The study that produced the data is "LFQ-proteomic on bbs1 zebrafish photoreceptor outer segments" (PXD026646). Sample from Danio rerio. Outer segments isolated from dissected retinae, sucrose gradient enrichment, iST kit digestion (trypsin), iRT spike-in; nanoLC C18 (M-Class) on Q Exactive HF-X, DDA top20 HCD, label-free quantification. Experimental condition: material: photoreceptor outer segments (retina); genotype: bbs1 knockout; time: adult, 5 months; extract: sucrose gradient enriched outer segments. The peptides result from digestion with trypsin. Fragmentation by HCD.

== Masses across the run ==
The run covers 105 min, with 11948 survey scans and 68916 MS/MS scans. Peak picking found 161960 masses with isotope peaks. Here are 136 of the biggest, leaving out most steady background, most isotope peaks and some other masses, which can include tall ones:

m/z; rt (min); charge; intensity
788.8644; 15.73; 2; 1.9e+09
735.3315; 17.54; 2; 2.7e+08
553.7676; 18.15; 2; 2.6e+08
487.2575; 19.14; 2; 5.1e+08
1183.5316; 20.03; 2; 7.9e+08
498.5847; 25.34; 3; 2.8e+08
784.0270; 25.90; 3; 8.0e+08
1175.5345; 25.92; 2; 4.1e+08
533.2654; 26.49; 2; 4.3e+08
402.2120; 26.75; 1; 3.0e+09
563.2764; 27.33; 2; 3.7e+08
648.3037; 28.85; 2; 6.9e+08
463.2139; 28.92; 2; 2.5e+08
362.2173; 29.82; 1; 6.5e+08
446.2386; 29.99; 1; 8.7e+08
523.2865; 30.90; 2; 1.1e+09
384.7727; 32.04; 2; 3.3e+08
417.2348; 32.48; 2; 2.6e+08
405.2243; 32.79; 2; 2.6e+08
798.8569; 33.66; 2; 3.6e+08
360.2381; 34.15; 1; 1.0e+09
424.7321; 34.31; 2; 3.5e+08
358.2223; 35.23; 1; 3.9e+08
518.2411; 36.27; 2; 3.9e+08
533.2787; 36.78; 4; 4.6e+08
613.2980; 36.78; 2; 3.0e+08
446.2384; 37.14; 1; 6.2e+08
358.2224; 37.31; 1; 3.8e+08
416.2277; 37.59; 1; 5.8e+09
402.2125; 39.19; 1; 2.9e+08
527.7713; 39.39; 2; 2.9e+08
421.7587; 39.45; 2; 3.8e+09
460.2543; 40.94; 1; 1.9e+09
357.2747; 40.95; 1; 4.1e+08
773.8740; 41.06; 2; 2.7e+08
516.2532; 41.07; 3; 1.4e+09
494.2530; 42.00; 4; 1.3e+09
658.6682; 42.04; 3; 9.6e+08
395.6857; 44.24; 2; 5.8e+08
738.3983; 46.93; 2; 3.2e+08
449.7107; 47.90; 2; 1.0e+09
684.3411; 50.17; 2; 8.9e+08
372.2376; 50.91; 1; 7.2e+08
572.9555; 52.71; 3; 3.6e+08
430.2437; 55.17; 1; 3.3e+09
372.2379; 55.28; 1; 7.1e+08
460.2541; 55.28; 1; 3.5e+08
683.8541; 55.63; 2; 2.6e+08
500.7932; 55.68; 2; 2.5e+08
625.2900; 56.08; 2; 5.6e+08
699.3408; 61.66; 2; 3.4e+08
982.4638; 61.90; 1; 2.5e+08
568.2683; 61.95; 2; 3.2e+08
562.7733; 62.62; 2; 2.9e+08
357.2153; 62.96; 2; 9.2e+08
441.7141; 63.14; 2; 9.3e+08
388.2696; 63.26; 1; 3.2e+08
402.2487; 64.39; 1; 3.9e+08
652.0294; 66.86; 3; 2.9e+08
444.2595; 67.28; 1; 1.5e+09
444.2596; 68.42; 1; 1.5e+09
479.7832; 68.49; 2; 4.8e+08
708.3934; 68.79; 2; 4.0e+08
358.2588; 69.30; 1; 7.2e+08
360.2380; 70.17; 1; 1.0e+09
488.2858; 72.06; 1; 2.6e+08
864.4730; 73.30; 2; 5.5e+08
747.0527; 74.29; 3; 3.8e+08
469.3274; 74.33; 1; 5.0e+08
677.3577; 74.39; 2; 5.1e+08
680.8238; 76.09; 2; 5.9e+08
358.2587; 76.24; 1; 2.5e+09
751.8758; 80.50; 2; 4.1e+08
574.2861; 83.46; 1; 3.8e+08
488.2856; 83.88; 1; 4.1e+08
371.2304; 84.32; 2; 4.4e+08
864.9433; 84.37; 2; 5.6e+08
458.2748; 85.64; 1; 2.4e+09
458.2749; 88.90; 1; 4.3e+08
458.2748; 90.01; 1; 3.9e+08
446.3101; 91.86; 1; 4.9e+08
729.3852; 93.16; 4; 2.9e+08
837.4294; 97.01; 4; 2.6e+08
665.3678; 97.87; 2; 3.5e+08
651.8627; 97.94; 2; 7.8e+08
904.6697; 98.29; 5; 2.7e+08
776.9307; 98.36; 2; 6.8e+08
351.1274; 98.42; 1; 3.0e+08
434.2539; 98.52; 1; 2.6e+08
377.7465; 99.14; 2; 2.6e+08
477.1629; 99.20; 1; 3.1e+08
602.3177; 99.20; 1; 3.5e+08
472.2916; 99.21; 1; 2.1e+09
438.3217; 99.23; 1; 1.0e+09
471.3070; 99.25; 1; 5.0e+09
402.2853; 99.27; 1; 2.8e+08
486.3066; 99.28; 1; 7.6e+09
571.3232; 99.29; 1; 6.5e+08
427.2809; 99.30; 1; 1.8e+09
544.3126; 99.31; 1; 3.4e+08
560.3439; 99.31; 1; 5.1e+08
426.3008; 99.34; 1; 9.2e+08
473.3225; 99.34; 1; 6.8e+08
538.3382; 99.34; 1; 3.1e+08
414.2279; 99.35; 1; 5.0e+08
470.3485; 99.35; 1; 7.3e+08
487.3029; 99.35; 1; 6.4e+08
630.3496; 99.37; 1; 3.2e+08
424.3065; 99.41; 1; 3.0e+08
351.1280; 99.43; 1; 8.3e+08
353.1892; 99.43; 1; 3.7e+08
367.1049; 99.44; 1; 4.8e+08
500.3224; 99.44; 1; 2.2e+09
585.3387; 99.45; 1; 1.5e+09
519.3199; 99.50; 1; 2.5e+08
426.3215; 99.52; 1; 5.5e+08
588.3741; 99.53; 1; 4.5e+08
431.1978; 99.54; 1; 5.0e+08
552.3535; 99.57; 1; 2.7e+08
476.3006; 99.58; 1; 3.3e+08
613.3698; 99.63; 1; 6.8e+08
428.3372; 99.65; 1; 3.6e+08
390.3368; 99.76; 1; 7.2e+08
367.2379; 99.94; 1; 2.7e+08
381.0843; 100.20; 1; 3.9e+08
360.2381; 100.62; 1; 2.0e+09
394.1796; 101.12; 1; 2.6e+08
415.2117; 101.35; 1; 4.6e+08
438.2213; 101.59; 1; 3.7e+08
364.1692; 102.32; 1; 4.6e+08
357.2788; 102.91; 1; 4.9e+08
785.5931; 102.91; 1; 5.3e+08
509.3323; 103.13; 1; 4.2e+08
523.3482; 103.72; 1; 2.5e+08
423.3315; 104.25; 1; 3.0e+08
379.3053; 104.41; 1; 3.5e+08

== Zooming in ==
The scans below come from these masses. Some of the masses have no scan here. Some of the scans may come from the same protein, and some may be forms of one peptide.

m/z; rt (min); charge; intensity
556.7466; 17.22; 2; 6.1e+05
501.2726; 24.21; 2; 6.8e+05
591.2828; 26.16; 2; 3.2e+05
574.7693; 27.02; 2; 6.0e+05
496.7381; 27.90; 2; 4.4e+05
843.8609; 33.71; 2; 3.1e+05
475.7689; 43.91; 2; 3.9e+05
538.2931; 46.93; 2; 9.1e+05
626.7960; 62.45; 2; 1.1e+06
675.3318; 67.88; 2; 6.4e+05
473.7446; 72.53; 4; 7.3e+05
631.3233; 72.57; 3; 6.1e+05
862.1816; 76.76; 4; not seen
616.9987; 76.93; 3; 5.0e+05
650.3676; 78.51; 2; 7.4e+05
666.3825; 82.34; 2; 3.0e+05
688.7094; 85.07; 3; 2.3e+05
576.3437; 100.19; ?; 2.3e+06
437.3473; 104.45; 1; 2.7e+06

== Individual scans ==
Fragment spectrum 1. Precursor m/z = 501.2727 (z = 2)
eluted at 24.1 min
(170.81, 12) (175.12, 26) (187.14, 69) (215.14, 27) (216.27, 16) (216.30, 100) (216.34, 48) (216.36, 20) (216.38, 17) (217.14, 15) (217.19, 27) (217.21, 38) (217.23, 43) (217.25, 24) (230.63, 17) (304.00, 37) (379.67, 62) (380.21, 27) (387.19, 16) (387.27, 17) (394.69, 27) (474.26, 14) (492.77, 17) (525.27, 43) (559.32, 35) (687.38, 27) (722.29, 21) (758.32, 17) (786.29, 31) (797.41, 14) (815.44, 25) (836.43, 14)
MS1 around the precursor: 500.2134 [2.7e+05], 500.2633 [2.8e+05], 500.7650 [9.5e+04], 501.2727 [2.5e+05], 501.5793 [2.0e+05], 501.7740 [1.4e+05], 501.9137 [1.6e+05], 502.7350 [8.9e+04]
Peak assignments: y(1) = 175.12 | y(3) = 387.27 | y(5) = 559.32 | y(6) = 687.38 | y(7) = 815.44 | prec-NH3++ = 492.77
Peptide candidates:
1. VSQQGDLVR - 99%
Source protein: Bifunctional glutamate/proline--tRNA ligase (eprs1, A0A8M3ARK1)

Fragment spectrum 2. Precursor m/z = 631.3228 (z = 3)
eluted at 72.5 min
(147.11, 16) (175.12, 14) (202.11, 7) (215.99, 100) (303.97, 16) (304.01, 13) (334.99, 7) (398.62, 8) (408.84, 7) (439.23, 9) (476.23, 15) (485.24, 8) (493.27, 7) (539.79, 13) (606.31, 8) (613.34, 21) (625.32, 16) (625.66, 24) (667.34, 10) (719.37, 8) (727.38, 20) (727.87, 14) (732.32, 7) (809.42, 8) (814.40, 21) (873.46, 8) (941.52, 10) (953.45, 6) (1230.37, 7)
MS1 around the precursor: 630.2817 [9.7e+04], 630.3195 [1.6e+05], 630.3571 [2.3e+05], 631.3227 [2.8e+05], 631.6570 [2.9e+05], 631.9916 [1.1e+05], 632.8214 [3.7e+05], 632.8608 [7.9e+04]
Peak assignments: y(1) = 147.11 | y(5) = 667.34 | y(6) = 814.40 | y(7)++ = 476.23 | b(6) = 727.38 | b(9)++ = 539.79 | y(14)-H2O++ = 873.46 | prec-H2O+++ = 625.32 | prec-NH3+++ = 625.66
Peptide candidates:
1. QLDRDVLTHFVEYEK - 90%
Source protein: Heat shock 70 kDa protein 4L (hspa4l, X1WBR5)

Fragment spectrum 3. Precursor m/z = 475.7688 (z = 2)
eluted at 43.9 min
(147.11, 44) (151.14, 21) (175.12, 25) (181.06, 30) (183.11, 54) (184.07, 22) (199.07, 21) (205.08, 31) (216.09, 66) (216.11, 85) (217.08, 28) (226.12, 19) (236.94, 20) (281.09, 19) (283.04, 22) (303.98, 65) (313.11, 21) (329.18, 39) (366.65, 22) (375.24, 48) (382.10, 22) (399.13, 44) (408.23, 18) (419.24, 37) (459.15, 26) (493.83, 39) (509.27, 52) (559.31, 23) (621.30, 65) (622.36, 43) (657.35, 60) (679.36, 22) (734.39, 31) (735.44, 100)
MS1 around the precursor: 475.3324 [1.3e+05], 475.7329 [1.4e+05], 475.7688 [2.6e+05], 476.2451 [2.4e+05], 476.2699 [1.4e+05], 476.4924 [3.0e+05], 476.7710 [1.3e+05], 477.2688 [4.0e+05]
Peak assignments: y(1) = 147.11 | y(3) = 408.23 | y(4) = 509.27 | y(5) = 622.36 | y(6) = 735.44 | b(3) = 329.18 | b(6) = 657.35 | b(2)-NH3 = 199.07
Peptide candidates:
1. SQIITNFK - 99%
Source protein: Heat shock 70 kDa protein 4L (hspa4l, X1WBR5)

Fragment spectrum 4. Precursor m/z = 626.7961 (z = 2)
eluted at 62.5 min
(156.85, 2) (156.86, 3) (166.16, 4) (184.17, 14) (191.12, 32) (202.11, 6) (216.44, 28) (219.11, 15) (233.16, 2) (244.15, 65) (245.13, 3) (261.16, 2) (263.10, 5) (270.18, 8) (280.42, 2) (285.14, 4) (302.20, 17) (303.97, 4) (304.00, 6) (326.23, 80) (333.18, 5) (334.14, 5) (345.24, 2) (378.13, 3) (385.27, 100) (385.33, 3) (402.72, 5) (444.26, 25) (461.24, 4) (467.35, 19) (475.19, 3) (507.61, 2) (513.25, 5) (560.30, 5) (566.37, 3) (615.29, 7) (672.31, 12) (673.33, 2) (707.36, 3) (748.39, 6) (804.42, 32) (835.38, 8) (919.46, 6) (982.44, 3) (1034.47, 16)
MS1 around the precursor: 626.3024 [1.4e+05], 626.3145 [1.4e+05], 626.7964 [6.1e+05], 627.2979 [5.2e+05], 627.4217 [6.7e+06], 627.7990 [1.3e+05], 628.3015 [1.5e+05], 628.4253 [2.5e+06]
Peak assignments: y(3) = 333.18 | y(4) = 461.24 | y(5) = 560.30 | y(6) = 707.36 | y(7) = 804.42 | y(7)++ = 402.72 | y(8) = 919.46 | y(9) = 1034.47 | b(2) = 219.11 | b(3) = 334.14 | a(2) = 191.12 | internal-FDD = 378.13
Peptide candidates:
1. AFDDPFVQGEK - 99%
Source protein: Heat shock 70 kDa protein 4L (hspa4l, X1WBR5)

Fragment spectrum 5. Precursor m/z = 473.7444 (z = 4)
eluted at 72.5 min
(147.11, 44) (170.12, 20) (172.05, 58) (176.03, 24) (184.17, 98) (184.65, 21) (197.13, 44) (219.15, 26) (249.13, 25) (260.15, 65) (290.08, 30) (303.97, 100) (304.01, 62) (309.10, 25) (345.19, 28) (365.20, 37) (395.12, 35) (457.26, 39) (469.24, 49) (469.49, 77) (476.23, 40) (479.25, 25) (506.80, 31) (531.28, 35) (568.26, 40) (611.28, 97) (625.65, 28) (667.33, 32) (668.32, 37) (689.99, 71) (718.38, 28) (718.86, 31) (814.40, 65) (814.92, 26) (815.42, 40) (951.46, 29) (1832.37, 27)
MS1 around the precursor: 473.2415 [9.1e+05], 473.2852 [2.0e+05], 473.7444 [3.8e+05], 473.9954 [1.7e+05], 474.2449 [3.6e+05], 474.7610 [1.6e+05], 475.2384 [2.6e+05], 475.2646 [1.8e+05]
The same neutral mass as scan 2, in a different charge state and at about the same time. Shared peaks include that scan's y(1), y(5), y(6) and y(7)++.
Peak assignments: y(1) = 147.11 | y(4) = 568.26 | y(5) = 667.33 | y(6) = 814.40 | y(7) = 951.46 | y(7)++ = 476.23 | b(5)-NH3 = 611.28 | b(9)-NH3++ = 531.28 | b(12)-NH3++ = 718.86 | prec-H2O++++ = 469.24 | prec-NH3++++ = 469.49
Peptide candidates:
1. QLDRDVLTHFVEYEK - 90%
Source protein: Heat shock 70 kDa protein 4L (hspa4l, X1WBR5)

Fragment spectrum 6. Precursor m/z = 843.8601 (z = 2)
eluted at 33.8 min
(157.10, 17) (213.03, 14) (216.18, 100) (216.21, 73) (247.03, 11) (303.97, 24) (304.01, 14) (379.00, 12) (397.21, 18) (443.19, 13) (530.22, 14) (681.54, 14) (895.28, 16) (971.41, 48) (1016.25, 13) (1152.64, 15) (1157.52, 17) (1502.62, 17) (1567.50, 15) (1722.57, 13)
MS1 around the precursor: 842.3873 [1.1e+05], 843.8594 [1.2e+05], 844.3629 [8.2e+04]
Peak assignments: y(3) = 397.21 | y(8) = 971.41 | y(10) = 1157.52 | y(13) = 1502.62 | b(5) = 530.22 | a(2) = 157.10
Peptide candidates:
1. SPTDESVGEC[+57.0215]EVYSK - 90%
Source protein: Heat shock 70 kDa protein 4L (hspa4l, X1WBR5)

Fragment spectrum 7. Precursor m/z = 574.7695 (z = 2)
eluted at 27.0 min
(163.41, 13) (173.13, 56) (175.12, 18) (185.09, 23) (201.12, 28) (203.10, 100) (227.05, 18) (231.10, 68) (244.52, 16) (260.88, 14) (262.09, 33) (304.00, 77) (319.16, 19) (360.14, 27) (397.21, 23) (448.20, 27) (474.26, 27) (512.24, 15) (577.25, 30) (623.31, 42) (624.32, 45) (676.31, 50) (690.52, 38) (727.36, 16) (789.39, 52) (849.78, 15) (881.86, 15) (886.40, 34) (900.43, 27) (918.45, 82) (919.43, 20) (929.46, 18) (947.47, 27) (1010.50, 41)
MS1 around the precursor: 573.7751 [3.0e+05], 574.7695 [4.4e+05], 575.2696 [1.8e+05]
Peak assignments: y(3) = 319.16 | y(4) = 448.20 | y(5) = 577.25 | y(6) = 676.31 | y(7) = 789.39 | y(8) = 918.45 | b(2) = 231.10 | b(3) = 360.14 | y(8)-H2O = 900.43 | a(2) = 203.10
Peptide candidates:
1. TEELVEEGDK - 99%
Source protein: Heat shock 70 kDa protein 4L (hspa4l, X1WBR5)

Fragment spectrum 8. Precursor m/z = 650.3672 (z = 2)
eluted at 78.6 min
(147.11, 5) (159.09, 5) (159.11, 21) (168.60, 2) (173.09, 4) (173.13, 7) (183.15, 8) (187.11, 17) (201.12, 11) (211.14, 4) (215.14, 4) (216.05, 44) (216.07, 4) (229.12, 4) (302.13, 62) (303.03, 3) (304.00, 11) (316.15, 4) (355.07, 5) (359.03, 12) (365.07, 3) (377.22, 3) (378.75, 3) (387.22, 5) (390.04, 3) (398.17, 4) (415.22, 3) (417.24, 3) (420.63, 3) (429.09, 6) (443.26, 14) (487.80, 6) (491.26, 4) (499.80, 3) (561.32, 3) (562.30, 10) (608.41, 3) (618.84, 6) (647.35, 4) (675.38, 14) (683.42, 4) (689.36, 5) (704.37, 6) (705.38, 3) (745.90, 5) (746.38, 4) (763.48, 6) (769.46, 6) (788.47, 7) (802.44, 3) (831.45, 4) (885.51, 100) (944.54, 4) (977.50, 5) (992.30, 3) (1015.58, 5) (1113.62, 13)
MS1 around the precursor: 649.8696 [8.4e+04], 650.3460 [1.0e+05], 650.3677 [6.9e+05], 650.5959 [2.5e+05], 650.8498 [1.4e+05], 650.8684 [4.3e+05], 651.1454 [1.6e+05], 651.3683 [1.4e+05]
Peak assignments: y(3) = 377.22 | y(4) = 491.26 | y(5) = 562.30 | y(6) = 675.38 | y(7) = 788.47 | y(8) = 885.51 | y(8)++ = 443.26 | y(9)++ = 499.80 | y(10) = 1113.62 | b(2) = 187.11 | b(3) = 302.13 | b(4) = 415.22 | a(2) = 159.11 | a(4) = 387.22 | internal-LP-CO = 183.15 | internal-DL-CO = 201.12 | internal-LP = 211.14 | internal-DL = 229.12
Peptide candidates:
1. SVDLPILANTTR - 99%
Source protein: Heat shock 70 kDa protein 4L (hspa4l, X1WBR5)

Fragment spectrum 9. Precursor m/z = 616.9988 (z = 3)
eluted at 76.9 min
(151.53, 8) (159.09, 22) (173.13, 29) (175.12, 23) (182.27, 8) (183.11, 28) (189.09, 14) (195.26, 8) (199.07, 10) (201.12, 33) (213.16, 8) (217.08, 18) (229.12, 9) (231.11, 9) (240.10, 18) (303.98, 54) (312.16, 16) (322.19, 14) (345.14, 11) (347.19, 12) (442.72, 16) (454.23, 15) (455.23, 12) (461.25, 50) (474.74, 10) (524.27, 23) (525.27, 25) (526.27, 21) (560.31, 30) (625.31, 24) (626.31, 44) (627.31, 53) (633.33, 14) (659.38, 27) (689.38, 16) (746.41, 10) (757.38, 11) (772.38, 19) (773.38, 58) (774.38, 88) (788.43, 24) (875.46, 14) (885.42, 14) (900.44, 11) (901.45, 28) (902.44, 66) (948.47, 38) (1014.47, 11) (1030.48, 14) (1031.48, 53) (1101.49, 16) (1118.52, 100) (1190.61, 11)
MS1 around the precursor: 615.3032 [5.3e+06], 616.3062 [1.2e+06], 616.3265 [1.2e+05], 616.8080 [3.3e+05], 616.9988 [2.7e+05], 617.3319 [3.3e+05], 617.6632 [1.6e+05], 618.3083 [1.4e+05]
Peak assignments: y(1) = 175.12 | y(5) = 461.25 | y(6) = 560.31 | y(7) = 659.38 | y(8) = 788.43 | b(2) = 201.12 | b(8) = 948.47 | b(8)++ = 474.74 | b(10) = 1190.61 | b(2)-H2O = 183.11 | b(4)-NH3 = 455.23 | a(2) = 173.13
Peptide candidates:
1. LSRDEIYAIEVVGGATR - 99%
Source protein: Heat shock 70 kDa protein 4L (hspa4l, X1WBR5)

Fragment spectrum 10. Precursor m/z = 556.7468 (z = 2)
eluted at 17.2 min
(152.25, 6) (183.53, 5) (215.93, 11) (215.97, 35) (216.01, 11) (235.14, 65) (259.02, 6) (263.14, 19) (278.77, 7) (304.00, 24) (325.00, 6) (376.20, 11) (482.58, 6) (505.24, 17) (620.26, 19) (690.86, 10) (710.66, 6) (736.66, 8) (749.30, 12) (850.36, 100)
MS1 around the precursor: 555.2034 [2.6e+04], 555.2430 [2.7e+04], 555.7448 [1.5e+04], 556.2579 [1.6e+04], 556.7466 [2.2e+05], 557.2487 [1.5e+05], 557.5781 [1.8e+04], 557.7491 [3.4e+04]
Peak assignments: y(3) = 376.20 | y(4) = 505.24 | y(5) = 620.26 | y(6) = 749.30 | y(7) = 850.36 | b(2) = 263.14 | a(2) = 235.14
Peptide candidates:
1. YVTEDESNR - 99%
Source protein: Heat shock 70 kDa protein 4L (hspa4l, X1WBR5)

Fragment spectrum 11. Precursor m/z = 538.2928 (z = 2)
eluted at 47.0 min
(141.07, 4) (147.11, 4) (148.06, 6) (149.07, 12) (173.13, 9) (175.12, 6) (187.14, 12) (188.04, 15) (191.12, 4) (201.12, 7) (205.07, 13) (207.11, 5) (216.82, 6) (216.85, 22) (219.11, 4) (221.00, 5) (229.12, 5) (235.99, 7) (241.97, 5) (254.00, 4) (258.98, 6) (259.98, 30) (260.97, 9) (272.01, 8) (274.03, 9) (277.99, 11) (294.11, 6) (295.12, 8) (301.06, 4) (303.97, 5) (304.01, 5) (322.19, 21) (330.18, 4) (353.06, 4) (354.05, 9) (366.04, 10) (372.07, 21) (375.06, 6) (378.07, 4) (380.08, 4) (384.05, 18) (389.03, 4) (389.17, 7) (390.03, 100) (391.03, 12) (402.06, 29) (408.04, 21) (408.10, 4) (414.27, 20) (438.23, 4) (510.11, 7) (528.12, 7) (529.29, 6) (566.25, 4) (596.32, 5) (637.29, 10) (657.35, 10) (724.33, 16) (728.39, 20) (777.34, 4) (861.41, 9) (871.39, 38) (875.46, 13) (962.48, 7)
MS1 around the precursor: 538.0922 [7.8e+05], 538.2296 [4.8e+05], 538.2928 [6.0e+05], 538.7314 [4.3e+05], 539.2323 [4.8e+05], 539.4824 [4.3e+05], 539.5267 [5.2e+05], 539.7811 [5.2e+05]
Peak assignments: y(1) = 147.11 | y(4) = 414.27 | y(6) = 657.35 | y(7) = 728.39 | y(8) = 875.46 | y(8)++ = 438.23 | y(9) = 962.48 | b(2) = 201.12 | b(3)-H2O = 330.18 | a(2) = 173.13
Peptide candidates:
1. LSFAQDPAVK - 90%
Source protein: Heat shock 70 kDa protein 4L (hspa4l, X1WBR5)
Apparently also in the isolation window: GM[+15.9949]FSAEDFR, 2+, precursor 538.23. Ions: y(1) = 175.12 | b(2) = 205.07 | y(2) = 322.19 | y(4) = 566.25 | y(5) = 637.29 | y(6) = 724.33 | y(7) = 871.39

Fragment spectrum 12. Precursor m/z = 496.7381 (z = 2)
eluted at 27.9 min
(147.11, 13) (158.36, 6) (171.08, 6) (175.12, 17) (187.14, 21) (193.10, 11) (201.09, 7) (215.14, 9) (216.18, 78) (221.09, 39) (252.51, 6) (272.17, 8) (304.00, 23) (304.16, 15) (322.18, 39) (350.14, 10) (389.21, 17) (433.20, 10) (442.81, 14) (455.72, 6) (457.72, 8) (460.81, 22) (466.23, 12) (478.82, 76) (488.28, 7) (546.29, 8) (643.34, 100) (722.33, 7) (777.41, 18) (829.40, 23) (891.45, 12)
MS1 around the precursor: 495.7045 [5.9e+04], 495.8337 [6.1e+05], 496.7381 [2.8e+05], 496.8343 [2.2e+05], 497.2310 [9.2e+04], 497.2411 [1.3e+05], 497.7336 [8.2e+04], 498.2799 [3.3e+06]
Peak assignments: y(1) = 175.12 | y(2) = 304.16 | y(3) = 433.20 | y(4) = 546.29 | y(5) = 643.34 | y(5)++ = 322.18 | y(7) = 829.40 | b(2) = 221.09 | b(3) = 350.14 | a(2) = 193.10
Peptide candidates:
1. YGEPIEER - 99%
Source protein: Heat shock 70 kDa protein 4L (hspa4l, X1WBR5)

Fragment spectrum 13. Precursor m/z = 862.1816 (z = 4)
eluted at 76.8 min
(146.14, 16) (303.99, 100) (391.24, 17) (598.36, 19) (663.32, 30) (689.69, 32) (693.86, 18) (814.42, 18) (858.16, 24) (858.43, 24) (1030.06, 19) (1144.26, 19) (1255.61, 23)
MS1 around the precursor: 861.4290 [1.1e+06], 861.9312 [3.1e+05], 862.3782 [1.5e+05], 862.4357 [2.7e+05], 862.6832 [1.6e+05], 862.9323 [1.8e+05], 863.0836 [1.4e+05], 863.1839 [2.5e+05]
Peak assignments: nothing assigned
Peptide candidates: unidentified

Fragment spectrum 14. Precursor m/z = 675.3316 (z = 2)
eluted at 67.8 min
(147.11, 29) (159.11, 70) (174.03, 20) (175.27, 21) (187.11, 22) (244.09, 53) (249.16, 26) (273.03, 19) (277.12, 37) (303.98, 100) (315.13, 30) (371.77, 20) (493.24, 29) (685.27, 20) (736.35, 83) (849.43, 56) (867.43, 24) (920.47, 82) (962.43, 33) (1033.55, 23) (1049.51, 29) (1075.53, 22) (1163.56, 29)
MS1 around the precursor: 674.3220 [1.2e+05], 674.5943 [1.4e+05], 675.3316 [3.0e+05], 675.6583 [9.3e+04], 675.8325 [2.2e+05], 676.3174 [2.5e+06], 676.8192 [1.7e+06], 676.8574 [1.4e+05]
Peak assignments: y(1) = 147.11 | y(4) = 493.24 | y(6) = 736.35 | y(7) = 849.43 | y(8) = 920.47 | y(9) = 1049.51 | y(10) = 1163.56 | b(2) = 187.11 | a(2) = 159.11 | internal-NE = 244.09 | internal-NEA = 315.13
Peptide candidates:
1. SVNEALGWMNTK - 99%
Source protein: Heat shock 70 kDa protein 4L (hspa4l, X1WBR5)

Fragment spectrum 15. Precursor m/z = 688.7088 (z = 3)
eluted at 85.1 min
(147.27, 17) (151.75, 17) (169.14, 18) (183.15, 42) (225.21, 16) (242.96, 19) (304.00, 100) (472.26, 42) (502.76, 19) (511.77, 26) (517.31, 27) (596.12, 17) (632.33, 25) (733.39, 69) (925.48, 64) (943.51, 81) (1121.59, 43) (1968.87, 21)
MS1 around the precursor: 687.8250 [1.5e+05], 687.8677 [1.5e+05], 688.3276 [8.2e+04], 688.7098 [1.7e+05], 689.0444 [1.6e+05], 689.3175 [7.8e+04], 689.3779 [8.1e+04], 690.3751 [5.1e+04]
Peak assignments: y(5) = 517.31 | y(6) = 632.33 | y(7) = 733.39 | y(9) = 943.51 | y(9)++ = 472.26 | b(8) = 925.48 | b(9)++ = 511.77 | b(10) = 1121.59 | b(9)-H2O++ = 502.76
Peptide candidates:
1. FTVHPETLPVPITDASLAR - 90%
Source protein: Uncharacterized protein si:dkey-273o13.3 isoform X1 (si:dkey-273o13.3, A0AC58JMM3)

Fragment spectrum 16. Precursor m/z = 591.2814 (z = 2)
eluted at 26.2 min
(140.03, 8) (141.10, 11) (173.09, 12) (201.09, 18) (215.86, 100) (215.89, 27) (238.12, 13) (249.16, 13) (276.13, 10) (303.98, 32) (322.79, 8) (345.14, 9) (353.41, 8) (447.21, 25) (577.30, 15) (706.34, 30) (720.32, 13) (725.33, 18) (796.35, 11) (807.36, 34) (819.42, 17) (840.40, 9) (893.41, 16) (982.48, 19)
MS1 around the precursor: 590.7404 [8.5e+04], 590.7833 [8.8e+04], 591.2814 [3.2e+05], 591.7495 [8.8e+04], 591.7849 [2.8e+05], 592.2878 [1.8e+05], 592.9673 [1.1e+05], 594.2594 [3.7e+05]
Peak assignments: y(7) = 720.32 | y(8) = 807.36 | b(3) = 276.13
Peptide candidates:
1. AGFVSEGSNSAR - 90%
Source protein: Uridylate-specific endoribonuclease (si:dkey-222f8.3, B3DK73)

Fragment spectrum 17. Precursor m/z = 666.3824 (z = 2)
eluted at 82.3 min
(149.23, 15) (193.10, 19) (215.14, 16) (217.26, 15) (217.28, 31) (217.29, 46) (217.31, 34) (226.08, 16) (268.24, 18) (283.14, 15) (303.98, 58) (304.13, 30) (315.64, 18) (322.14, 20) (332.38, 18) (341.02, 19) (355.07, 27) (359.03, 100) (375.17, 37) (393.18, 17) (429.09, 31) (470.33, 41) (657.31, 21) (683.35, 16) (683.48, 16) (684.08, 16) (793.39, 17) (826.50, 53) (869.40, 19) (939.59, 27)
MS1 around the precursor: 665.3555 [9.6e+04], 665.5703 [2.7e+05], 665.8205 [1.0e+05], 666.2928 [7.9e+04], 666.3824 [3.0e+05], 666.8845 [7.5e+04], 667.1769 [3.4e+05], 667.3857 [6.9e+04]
Peak assignments: y(4) = 470.33 | y(8) = 826.50 | y(9) = 939.59 | b(3) = 322.14 | b(4) = 393.18 | b(3)-H2O = 304.13 | b(4)-H2O = 375.17 | a(2) = 193.10
Peptide candidates:
1. GYTAIGEGLPIIK - 90%
Source protein: Neural cell adhesion molecule L1 (l1cama, Q6U7I4)

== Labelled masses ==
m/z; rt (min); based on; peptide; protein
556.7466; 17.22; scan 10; YVTEDESNR; hspa4l
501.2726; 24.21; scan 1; VSQQGDLVR; eprs1
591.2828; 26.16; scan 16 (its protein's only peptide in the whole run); AGFVSEGSNSAR; si:dkey-222f8.3 (rests on one peptide)
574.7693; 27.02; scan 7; TEELVEEGDK; hspa4l
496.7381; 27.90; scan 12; YGEPIEER; hspa4l
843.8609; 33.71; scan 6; SPTDESVGEC[+57.0215]EVYSK; hspa4l
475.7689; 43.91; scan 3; SQIITNFK; hspa4l
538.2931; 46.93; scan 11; LSFAQDPAVK; hspa4l
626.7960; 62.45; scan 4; AFDDPFVQGEK; hspa4l
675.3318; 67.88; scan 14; SVNEALGWMNTK; hspa4l
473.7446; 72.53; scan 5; QLDRDVLTHFVEYEK; hspa4l
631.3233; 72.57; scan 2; QLDRDVLTHFVEYEK; hspa4l
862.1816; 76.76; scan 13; unassigned; -
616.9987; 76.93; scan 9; LSRDEIYAIEVVGGATR; hspa4l
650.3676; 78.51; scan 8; SVDLPILANTTR; hspa4l
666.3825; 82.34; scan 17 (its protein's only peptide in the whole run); GYTAIGEGLPIIK; l1cama (rests on one peptide)
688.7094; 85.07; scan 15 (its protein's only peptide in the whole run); FTVHPETLPVPITDASLAR; si:dkey-273o13.3 (rests on one peptide)
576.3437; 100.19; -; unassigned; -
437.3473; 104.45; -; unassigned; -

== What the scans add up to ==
- Scans 2, 3, 4, 5, 6, 7, 8, 9, 10, 11, 12 and 14: 11 peptides of Heat shock 70 kDa protein 4L (hspa4l, X1WBR5). These scans cover residues 54-61, 74-84, 330-346, 408-422, 571-597, 634-642, 676-683, 732-743, 750-759 and 785-794 of its 826 residues.